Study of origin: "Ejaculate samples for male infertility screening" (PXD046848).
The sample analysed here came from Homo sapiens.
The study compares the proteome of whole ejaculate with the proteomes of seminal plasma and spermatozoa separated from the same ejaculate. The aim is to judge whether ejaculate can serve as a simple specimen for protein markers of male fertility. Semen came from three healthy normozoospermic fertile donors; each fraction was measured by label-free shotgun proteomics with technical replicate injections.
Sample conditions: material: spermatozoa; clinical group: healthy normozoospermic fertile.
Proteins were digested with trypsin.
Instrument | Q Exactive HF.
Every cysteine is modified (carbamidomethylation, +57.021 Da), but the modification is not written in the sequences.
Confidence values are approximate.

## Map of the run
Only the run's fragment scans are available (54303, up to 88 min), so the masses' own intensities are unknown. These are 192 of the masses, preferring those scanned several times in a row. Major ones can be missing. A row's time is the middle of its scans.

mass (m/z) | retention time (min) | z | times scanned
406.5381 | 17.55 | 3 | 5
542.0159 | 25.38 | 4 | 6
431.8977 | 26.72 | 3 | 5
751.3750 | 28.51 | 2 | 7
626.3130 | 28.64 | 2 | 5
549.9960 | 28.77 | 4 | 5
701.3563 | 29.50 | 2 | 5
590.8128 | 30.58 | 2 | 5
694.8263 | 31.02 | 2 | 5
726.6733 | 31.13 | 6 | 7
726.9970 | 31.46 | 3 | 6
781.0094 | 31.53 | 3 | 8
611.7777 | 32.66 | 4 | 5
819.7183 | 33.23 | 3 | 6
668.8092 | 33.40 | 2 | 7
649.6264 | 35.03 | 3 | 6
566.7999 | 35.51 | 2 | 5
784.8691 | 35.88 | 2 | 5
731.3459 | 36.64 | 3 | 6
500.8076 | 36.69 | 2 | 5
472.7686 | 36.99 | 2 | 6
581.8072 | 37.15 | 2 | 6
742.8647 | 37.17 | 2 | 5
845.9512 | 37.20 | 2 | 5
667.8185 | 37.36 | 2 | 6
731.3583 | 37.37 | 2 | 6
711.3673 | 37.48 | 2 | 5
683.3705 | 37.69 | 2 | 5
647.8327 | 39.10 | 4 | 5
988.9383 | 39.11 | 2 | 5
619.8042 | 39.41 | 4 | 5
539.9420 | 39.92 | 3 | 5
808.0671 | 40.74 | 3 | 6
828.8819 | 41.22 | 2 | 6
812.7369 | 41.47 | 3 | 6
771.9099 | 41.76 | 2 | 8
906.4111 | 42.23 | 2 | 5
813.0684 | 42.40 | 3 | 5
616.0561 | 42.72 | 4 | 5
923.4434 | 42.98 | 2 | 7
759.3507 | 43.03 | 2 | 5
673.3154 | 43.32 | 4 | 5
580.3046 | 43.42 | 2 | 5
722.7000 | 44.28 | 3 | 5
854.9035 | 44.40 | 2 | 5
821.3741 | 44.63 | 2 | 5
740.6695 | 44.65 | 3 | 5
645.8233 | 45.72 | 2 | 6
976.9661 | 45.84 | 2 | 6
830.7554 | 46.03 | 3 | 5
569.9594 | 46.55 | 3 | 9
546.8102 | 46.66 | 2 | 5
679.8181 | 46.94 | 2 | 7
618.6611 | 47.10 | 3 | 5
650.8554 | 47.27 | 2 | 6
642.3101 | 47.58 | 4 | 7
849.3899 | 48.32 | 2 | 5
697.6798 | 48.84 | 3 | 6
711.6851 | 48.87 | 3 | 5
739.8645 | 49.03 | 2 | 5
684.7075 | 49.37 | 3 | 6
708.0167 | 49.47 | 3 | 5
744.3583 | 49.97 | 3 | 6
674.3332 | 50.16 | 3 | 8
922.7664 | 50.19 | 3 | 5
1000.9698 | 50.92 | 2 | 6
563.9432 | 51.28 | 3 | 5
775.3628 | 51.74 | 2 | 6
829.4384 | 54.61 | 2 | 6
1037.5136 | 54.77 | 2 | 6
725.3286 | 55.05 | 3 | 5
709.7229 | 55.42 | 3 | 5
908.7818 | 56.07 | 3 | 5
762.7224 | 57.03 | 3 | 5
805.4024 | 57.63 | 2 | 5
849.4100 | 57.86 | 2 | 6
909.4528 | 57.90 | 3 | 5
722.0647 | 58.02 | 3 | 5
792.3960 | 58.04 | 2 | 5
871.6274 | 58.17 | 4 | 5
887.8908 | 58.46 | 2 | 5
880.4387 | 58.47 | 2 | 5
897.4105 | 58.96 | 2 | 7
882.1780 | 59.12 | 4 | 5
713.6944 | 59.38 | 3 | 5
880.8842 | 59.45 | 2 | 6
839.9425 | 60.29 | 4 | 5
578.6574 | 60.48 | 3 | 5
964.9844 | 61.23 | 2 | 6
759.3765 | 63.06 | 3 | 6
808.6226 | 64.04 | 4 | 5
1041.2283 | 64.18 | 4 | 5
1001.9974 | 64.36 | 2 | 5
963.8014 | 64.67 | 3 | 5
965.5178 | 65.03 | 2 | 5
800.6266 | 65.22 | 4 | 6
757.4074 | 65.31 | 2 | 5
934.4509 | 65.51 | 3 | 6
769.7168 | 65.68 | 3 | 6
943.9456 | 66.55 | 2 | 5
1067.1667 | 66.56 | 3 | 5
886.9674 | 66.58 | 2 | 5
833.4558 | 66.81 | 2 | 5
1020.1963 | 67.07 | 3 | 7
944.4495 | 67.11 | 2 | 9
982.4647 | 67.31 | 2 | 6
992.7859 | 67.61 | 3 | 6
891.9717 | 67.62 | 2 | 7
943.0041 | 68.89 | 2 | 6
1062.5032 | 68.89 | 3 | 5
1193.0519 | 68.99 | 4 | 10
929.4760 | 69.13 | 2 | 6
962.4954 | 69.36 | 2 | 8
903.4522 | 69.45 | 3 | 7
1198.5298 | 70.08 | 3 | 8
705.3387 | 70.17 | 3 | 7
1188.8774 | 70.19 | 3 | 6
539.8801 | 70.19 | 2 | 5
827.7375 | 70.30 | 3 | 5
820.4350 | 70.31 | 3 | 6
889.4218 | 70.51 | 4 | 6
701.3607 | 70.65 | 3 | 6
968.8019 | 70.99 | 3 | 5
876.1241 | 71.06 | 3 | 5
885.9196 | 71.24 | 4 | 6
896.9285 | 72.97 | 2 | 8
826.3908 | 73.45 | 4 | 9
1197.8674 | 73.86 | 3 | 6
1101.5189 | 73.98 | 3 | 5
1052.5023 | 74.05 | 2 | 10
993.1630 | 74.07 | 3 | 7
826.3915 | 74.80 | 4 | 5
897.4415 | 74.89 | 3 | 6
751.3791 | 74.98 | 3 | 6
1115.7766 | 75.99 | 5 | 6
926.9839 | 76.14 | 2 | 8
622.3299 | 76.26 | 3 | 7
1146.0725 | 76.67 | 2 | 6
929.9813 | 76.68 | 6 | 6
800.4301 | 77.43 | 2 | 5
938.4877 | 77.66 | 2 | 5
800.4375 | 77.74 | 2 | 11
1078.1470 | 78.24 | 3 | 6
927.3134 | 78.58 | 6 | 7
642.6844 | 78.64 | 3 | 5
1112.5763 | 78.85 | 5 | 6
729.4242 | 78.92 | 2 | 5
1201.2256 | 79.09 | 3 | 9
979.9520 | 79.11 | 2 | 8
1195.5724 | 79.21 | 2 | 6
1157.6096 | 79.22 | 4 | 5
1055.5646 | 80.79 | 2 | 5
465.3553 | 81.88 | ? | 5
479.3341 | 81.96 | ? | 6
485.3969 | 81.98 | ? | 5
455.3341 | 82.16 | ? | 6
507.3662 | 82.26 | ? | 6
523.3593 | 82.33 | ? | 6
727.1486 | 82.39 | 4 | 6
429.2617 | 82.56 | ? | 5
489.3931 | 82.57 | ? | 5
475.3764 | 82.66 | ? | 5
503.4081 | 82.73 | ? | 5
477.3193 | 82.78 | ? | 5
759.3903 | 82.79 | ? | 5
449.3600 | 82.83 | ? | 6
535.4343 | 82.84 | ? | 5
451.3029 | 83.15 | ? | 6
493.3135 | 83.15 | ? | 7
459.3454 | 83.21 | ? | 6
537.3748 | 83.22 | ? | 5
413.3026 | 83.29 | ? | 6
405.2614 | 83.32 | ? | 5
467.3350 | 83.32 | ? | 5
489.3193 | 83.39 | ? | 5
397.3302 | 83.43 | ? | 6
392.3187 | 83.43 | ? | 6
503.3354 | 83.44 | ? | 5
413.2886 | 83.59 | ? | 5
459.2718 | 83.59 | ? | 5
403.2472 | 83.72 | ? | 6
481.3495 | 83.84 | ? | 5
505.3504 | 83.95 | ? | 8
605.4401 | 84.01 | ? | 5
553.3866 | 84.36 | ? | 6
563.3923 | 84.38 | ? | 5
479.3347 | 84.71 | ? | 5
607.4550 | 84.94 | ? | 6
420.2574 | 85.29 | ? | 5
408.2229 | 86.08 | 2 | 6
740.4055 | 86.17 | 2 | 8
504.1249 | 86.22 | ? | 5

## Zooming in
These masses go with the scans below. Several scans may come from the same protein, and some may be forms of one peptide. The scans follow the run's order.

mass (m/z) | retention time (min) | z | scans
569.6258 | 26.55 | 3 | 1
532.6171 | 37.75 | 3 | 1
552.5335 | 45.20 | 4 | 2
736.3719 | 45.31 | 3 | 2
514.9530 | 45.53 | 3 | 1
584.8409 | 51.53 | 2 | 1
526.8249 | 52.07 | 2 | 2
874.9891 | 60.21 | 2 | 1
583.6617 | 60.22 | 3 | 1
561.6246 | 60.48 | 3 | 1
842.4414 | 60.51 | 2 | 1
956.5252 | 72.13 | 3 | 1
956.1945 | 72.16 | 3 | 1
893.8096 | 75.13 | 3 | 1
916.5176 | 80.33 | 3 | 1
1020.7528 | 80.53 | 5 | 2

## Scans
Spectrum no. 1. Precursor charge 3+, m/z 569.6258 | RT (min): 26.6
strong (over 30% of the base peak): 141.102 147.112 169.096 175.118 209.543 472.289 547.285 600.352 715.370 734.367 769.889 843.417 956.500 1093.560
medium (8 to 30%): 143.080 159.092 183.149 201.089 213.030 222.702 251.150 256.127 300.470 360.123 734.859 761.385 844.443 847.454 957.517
Fragment ions:
141.10 a2
159.09 Imm-W
169.10 b2
175.12 y1
251.15 HL internal
256.13 PAS internal
472.29 y4
547.29 y9++
600.35 y5
715.37 y6
734.37 y12++
761.39 y13-NH3++
769.89 y13++
843.42 y7
956.50 y8
1093.56 y9
Proposed peptide: APASTWHLQDQPISR (99%)

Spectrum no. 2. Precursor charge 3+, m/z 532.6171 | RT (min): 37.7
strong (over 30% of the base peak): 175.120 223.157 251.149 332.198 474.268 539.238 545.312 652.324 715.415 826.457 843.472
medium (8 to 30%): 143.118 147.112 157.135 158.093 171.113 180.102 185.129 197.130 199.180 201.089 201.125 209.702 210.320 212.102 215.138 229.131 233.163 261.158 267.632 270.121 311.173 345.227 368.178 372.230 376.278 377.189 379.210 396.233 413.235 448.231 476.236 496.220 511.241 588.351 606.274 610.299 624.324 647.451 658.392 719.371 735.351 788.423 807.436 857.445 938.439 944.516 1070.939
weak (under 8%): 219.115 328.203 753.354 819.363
Fragment ions:
143.12 LG-CO internal
157.14 LA-CO internal
158.09 y1-NH3
171.11 LG internal
175.12 y1
185.13 LA internal
197.13 LT-H2O internal
201.09 AE internal
215.14 LT internal
223.16 a2
229.13 y2-NH3
251.15 b2
270.12 b5++
328.20 y3-NH3
345.23 y3
368.18 b7-H2O++
377.19 b7++
379.21 b4
413.24 y8-H2O++
474.27 y4
539.24 b5
545.31 y5
652.32 b6
658.39 y6
715.42 y7
735.35 b7-H2O
826.46 y8-NH3
843.47 y8
938.44 b9
944.52 y9
Proposed peptide: HLGACLTQGLAEVAR (99%)

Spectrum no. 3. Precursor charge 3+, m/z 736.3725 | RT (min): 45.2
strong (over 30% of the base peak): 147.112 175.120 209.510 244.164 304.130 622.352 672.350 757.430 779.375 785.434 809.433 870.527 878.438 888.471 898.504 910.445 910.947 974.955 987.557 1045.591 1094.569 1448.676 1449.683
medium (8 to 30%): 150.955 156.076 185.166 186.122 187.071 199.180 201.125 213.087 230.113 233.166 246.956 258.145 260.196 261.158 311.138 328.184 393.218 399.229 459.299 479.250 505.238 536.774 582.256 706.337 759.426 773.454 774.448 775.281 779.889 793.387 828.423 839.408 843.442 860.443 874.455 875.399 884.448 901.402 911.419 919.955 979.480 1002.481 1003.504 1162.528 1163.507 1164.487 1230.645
Fragment ions:
147.11 y1
260.20 y2
393.22 b7++
459.30 y4
622.35 y5
672.35 b6
759.43 y6
785.43 b7
793.39 b13++
870.53 a8
874.46 y7
898.50 b8
910.45 b15++
910.95 b15++ M+1
919.96 y15-H2O++
1002.48 y8
1045.59 b9
1162.53 y9
1448.68 b12
1449.68 b12 M+1
Proposed peptide: RPPSSFLLFCQDHYAQLK (99%)

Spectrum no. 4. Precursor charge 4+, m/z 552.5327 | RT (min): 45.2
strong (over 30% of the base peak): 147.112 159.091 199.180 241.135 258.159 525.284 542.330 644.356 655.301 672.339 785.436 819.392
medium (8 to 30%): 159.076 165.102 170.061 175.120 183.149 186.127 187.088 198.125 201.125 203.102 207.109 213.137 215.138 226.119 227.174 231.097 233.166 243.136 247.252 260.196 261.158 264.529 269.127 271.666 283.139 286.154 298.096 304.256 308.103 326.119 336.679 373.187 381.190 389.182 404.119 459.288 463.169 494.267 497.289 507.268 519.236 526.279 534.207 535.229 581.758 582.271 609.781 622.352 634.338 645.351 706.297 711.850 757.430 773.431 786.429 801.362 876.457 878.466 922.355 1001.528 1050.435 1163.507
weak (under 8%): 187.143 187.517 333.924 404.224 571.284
The same neutral mass as scan 3, in a different charge state and at about the same time. The peaks in common include that scan's b6, b7, y1, y2, y4 and y5.
Fragment ions:
147.11 y1
260.20 y2
336.68 b6++
404.12 CQD internal
459.29 y4
507.27 b5-H2O
525.28 b5
581.76 y9++
622.35 y5
655.30 y10++
672.34 b6
711.85 y11++
757.43 a7
785.44 b7
Proposed peptide: RPPSSFLLFCQDHYAQLK (99%)

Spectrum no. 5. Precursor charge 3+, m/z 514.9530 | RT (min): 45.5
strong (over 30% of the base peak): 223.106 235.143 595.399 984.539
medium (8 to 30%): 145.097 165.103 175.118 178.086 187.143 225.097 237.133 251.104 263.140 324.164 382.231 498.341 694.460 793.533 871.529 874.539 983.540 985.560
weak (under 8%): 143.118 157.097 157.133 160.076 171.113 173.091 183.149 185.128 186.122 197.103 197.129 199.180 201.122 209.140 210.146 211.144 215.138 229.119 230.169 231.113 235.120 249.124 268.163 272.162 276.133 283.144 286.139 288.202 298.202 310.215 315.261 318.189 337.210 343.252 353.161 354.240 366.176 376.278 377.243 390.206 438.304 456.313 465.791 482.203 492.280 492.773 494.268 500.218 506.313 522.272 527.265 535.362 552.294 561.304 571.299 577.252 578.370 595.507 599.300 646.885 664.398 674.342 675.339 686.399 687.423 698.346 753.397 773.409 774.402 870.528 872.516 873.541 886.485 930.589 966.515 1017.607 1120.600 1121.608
Fragment ions:
175.12 y1
223.11 a2
251.10 b2
288.20 y2
298.20 y5++
465.79 y8++
498.34 y4
578.37 y5-NH3
595.40 y5
646.89 y11++
694.46 y6
793.53 y7
930.59 y8
1017.61 y9
Proposed peptide: SYFQSHVVPPLLR (99%)
Probably co-isolated: YVATLGVEVHPLVFHTNR (4+), giving b2 263.14, y4 527.27, y5 674.34, y6 773.41, y7 886.49, y8 983.54, y9 1120.60

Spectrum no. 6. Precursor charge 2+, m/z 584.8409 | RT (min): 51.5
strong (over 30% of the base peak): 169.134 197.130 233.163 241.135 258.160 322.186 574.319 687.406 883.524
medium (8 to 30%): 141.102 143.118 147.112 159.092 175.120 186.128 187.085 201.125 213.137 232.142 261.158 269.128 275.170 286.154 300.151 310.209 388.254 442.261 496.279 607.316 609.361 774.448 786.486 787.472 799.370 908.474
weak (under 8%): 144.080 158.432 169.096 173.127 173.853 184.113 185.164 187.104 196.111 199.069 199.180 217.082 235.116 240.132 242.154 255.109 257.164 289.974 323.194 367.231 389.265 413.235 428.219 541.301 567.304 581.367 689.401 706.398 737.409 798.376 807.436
Fragment ions:
147.11 y1
159.09 Imm-W
258.16 a2
275.17 y2
286.15 b2
310.21 PVL internal
367.23 PVLG internal
388.25 y3
442.26 y8++
496.28 PVLGE internal
574.32 y5
609.36 PVLGEL internal
687.41 y6
883.52 y8
Proposed peptide: WVPVLGELQK (99%)

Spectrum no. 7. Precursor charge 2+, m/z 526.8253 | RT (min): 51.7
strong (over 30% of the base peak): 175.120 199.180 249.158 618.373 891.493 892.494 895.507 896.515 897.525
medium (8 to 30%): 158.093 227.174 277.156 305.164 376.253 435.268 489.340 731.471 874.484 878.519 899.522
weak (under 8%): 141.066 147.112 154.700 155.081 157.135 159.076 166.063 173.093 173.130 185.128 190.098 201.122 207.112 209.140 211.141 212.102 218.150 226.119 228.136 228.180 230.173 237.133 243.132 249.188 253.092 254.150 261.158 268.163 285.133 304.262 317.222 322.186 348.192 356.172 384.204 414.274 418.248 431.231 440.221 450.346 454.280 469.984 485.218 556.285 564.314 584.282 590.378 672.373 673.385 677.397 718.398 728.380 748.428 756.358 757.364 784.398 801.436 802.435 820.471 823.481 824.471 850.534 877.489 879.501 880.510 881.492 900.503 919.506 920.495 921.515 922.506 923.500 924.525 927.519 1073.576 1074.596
Fragment ions:
158.09 y1-NH3
175.12 y1
305.16 y2-NH3
322.19 y2
418.25 y3-NH3
435.27 y3
590.38 a5
618.37 b5
731.47 b6
878.52 b7
924.53 y7
Proposed peptide: KYRLGLFR (80%)

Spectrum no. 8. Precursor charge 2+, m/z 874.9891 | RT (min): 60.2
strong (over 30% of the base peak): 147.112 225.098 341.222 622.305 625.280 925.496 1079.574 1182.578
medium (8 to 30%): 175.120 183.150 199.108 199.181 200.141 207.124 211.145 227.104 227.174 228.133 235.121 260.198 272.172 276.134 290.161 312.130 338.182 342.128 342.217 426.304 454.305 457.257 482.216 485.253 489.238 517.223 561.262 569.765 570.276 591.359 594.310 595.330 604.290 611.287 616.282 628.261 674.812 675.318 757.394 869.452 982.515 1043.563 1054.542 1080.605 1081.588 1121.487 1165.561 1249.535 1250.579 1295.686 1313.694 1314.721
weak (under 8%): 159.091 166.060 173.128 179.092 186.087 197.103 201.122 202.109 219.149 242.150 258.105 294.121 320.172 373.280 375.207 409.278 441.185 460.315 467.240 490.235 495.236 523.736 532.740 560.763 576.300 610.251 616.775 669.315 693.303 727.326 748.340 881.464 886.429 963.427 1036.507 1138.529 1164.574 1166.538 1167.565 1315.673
Fragment ions:
159.09 Imm-W
175.12 y1
199.18 a2
227.17 b2
272.17 y2
341.22 b3
454.31 b4
757.39 y6
925.50 y8
1054.54 y9
1164.57 y10-H2O
1165.56 y10-NH3
1182.58 y10
1295.69 y11
Proposed peptide: LINLLQEPAPTWTPR (99%)
Probably co-isolated: HSLFHPEDTGQVFQVSHSFPHPLYDMSLLK (4+), giving y1 147.11, b2 225.10, y2 260.20, b3 338.18, y4 460.32, b4 485.25, y5 591.36, y7 869.45, y11 1313.69

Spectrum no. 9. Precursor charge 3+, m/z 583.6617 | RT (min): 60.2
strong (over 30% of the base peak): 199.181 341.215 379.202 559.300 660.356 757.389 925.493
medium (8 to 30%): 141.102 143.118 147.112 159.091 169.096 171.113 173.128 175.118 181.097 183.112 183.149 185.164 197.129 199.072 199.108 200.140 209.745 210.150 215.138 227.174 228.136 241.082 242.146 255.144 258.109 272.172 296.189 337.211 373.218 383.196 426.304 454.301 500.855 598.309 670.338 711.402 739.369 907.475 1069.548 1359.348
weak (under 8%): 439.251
The same neutral mass as scan 8, at another charge and at about the same time. Recurring here: scan 8's b2, b3, b4, y1, y2, y6 and y8.
Fragment ions:
141.10 PA-CO internal
159.09 Imm-W
169.10 PA internal
171.11 PT-CO internal
175.12 y1
181.10 PT-H2O internal
199.11 PT internal
199.18 a2
227.17 b2
255.14 y2-NH3
258.11 QE internal
272.17 y2
341.22 b3
373.22 y3
379.20 y6++
426.30 a4
454.30 b4
559.30 y4
660.36 y5
757.39 y6
907.48 y8-H2O
925.49 y8
Proposed peptide: LINLLQEPAPTWTPR (99%)

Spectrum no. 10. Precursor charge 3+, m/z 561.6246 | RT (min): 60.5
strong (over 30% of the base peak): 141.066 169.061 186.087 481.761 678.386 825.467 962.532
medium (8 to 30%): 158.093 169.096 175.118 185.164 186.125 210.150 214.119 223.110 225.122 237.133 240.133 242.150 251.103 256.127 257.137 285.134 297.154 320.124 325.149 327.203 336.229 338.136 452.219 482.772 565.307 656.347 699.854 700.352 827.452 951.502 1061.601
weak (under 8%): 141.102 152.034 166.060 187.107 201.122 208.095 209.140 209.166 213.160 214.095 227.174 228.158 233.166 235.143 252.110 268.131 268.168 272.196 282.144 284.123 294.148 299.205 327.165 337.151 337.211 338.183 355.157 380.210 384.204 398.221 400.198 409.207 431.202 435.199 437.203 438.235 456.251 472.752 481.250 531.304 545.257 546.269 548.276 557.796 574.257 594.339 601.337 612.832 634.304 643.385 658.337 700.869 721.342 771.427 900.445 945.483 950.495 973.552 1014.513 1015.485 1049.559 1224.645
Fragment ions:
158.09 a2
169.06 b2-NH3
169.10 VS-H2O internal
175.12 y1
186.09 b2
186.13 NV-CO internal
187.11 VS internal
209.14 VH-CO internal
214.12 NV internal
227.17 LL internal
237.13 VH internal
251.10 SY internal
257.14 HF-CO internal
268.13 b3-NH3
285.13 HF internal
320.12 SSY-H2O internal
338.14 SSY internal
338.18 y2
355.16 b4-NH3
384.20 VHF internal
398.22 HFL internal
400.20 YVH internal
435.20 y3-NH3
437.20 VSSY internal
452.22 y3
481.76 y7++
531.30 y8++
548.28 y4-NH3
565.31 y4
612.83 y9++
656.35 y10++
678.39 y5
699.85 y11++
700.35 y11++ M+1
721.34 b7
825.47 y6
945.48 y7-NH3
962.53 y7
1061.60 y8
1224.65 y9
Proposed peptide: ANVSSYVHFLLNYR (99%)

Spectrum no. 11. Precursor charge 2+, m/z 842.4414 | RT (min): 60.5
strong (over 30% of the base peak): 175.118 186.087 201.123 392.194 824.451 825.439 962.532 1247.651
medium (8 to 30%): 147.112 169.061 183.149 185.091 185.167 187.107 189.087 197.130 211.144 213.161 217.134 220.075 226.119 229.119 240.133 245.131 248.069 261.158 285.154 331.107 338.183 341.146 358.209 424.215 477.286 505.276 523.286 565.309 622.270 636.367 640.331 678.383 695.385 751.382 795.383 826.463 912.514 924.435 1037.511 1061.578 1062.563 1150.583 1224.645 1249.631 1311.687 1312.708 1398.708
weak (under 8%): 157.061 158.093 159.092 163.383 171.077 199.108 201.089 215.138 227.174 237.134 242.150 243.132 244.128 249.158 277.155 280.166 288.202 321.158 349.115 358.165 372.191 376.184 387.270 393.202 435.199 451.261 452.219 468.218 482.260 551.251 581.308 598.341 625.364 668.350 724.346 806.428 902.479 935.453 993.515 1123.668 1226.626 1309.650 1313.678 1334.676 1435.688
Fragment ions:
158.09 a2
169.06 b2-NH3
175.12 y1
186.09 b2
285.15 b3
321.16 y2-NH3
338.18 y2
372.19 b4
435.20 y3-NH3
452.22 y3
565.31 y4
678.38 y5
806.43 y13++
962.53 y7
1061.58 y8
1224.65 y9
1311.69 y10
1398.71 y11
Proposed peptide: ANVSSYVHFLLNYR at M+1 (99%)

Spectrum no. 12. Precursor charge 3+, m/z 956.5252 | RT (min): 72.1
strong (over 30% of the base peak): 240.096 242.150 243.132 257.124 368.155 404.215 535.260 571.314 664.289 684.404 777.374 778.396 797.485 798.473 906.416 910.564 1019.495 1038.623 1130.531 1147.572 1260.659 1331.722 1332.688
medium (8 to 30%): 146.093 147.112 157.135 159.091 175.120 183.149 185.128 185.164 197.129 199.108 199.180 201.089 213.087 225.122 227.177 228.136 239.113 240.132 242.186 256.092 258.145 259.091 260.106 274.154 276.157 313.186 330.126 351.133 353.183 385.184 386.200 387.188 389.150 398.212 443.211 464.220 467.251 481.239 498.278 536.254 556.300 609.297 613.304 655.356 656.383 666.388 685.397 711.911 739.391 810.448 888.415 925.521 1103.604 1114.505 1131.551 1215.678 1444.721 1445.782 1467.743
Fragment ions:
147.11 y1
157.14 LA-CO internal
185.13 LA internal
199.18 LL-CO internal
201.09 AE internal
227.18 LL internal
242.15 LQ internal
242.19 b2
257.12 QQ internal
258.15 y2-H2O
259.09 EE internal
260.11 MQ internal
276.16 y2
313.19 QLA internal
385.18 QQQ internal
386.20 y3-H2O
387.19 y3-NH3
389.15 EMQ internal
404.22 y3
535.26 y4
571.31 b5
664.29 y5
666.39 b6-H2O
684.40 b6
711.91 b12++
777.37 y6
778.40 y13-NH3++
797.49 b7
888.42 y7-H2O
906.42 y7
910.56 b8
1019.50 y8
1038.62 b9
1130.53 y9-NH3
1147.57 y9
1260.66 y10
Proposed peptide: LKAEELLLQQQQLALQLELEMQEK at M+1 (95%)

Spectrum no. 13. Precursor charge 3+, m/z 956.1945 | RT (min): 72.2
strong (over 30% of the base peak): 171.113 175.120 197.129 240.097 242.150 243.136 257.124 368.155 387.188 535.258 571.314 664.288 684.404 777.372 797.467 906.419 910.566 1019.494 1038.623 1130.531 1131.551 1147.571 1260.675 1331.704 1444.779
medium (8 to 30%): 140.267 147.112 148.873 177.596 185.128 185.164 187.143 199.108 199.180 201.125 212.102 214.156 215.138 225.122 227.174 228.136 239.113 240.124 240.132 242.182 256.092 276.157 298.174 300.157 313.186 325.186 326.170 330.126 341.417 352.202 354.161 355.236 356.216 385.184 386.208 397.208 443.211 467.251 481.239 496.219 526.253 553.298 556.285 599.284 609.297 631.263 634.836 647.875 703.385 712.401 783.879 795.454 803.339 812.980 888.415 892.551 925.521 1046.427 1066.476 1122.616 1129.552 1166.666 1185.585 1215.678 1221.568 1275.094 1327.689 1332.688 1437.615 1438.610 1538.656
Fragment ions:
147.11 y1
185.13 LA internal
214.16 LQ-CO internal
215.14 EL-CO internal
225.12 EL-H2O internal
242.15 LQ internal
242.18 b2
243.14 EL internal
257.12 QQ internal
276.16 y2
313.19 QLA internal
355.24 LLQ internal
385.18 QQQ internal
386.21 y3-H2O
387.19 y3-NH3
535.26 y4
553.30 b5-H2O
571.31 b5
647.88 b11++
664.29 y5
684.40 b6
703.39 b12-NH3++
777.37 y6
795.45 b14-NH3++
797.47 b7
888.42 y7-H2O
892.55 b8-H2O
906.42 y7
910.57 b8
1019.49 y8
1038.62 b9
1129.55 y9-H2O
1130.53 y9-NH3
1147.57 y9
1166.67 b10
1260.68 y10
1331.70 y11
1444.78 y12
Proposed peptide: LKAEELLLQQQQLALQLELEMQEK (99%)

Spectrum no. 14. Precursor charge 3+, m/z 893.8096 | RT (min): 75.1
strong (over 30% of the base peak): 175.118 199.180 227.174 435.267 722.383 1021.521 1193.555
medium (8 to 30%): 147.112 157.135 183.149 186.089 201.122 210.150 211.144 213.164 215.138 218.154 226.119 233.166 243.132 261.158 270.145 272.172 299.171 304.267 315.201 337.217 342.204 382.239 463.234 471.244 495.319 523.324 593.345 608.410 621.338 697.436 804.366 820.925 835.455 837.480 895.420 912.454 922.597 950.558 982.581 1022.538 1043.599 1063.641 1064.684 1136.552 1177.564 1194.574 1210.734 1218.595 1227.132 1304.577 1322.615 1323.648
Fragment ions:
175.12 y1
199.18 a2
201.12 VT internal
215.14 LT internal
227.17 b2
261.16 LF internal
435.27 y3
523.32 b5-H2O
621.34 y5
697.44 b6
722.38 y6
820.93 b15-H2O++
835.46 y7
950.56 b9
1021.52 y9
1063.64 b10
1136.55 y10
1177.56 y21++
1193.56 y11
1210.73 b11
1218.60 y22-NH3++
1227.13 y22++
1322.62 y12
Proposed peptide: LLVTNRPGVLFFEGDEGLTADFLR (90%)

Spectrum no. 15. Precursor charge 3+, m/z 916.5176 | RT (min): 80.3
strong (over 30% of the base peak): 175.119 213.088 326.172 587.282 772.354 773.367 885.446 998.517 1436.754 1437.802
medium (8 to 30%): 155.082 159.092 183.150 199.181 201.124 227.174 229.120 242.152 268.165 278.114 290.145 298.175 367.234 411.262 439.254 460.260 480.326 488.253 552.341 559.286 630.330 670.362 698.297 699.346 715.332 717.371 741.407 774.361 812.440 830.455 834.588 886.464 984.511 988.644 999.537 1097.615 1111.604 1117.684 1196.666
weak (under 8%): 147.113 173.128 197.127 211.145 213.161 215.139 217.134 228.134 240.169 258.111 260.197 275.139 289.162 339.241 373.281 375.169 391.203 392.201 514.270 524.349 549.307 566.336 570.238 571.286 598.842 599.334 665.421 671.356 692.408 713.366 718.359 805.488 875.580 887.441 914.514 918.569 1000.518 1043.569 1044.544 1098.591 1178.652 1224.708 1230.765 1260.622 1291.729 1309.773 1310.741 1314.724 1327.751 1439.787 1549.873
Fragment ions:
155.08 PG internal
173.13 SL-CO internal
175.12 y1
183.15 LP-CO internal
199.18 IL-CO internal
201.12 SL internal
211.15 LP internal
213.09 PD internal
213.16 LV internal
227.17 IL internal
228.13 GVA internal
229.12 DI internal
268.17 b3-CH4SO
290.15 y2
298.18 SLP internal
326.17 LPD internal
367.23 PGLV internal
375.17 AM(+15.99)GV internal
439.25 LPDI internal
460.26 a5
488.25 b5
552.34 PDILL internal
559.29 b6
587.28 y5
630.33 b7
665.42 PDILLI internal
670.36 y12++
698.30 y6-NH3
699.35 b8-H2O
715.33 y6
717.37 b8
772.35 y7
812.44 b9-H2O
830.46 b9
885.45 y8
984.51 b11
998.52 y9
1097.62 b12
1111.60 y10
1178.65 b13-H2O
1196.67 b13
1224.71 y11
1291.73 b14-H2O
1309.77 b14
1436.75 y13
1549.87 y14
Proposed peptide: LAM(+15.99)GVAASLPGLVLPDILLIGQPAEDR at M+2 (99%)

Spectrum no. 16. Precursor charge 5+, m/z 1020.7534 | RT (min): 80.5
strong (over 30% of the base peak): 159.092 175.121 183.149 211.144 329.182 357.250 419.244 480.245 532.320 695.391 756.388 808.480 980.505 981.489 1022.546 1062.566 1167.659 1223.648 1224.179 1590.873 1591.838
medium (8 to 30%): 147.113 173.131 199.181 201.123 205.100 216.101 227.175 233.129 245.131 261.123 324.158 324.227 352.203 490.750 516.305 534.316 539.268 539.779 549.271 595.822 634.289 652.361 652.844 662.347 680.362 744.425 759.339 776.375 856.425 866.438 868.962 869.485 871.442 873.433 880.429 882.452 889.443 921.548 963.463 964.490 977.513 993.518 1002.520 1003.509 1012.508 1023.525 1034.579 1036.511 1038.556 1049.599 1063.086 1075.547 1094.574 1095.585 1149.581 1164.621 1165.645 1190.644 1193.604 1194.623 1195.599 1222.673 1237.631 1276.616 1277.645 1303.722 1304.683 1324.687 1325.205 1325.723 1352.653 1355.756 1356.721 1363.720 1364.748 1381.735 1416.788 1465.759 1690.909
Fragment ions: no assignments
Proposed peptide: unidentified

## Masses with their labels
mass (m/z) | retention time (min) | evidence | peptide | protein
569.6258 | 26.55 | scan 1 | APASTWHLQDQPISR | GARIN5B
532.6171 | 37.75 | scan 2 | HLGACLTQGLAEVAR | DYDC1
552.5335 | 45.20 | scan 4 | RPPSSFLLFCQDHYAQLK | HMGB4
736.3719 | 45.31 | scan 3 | RPPSSFLLFCQDHYAQLK | HMGB4
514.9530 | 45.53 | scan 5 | SYFQSHVVPPLLR | SPMAP1
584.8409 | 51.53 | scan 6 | WVPVLGELQK | GARIN5B
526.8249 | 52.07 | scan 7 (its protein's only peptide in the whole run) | KYRLGLFR (uncertain) | ARAP3, if the peptide is right (rests on one peptide)
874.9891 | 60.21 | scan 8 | LINLLQEPAPTWTPR | GARIN5B
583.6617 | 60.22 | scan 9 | LINLLQEPAPTWTPR | GARIN5B
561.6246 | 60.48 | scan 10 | ANVSSYVHFLLNYR | HMGB4
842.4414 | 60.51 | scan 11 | ANVSSYVHFLLNYR at M+1 | HMGB4
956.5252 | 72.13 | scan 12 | LKAEELLLQQQQLALQLELEMQEK at M+1 | DYDC1
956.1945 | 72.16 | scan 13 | LKAEELLLQQQQLALQLELEMQEK | DYDC1
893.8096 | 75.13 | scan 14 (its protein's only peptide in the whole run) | LLVTNRPGVLFFEGDEGLTADFLR | LIPE (rests on one peptide)
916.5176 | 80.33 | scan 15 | LAM(+15.99)GVAASLPGLVLPDILLIGQPAEDR at M+2 | GARIN5B
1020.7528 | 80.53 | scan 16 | unlabelled | -

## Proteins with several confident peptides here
- Scans 1, 6, 8, 9 and 15: 4 peptides of Golgi-associated RAB2 interactor protein 5B (GARIN5B, Q8N5Q1). These scans cover residues 19-28, 67-93, 152-166 and 180-194 of its 922 residues.
- Scans 2, 12 and 13: 2 peptides of DPY30 domain-containing protein 1 (DYDC1, Q8WWB3). These scans cover residues 9-23 and 74-97 of its 177 residues.
- Scans 3, 4, 10 and 11: 2 peptides of High mobility group protein B4 (HMGB4, Q8WW32). These scans cover residues 11-24 and 95-112 of its 186 residues.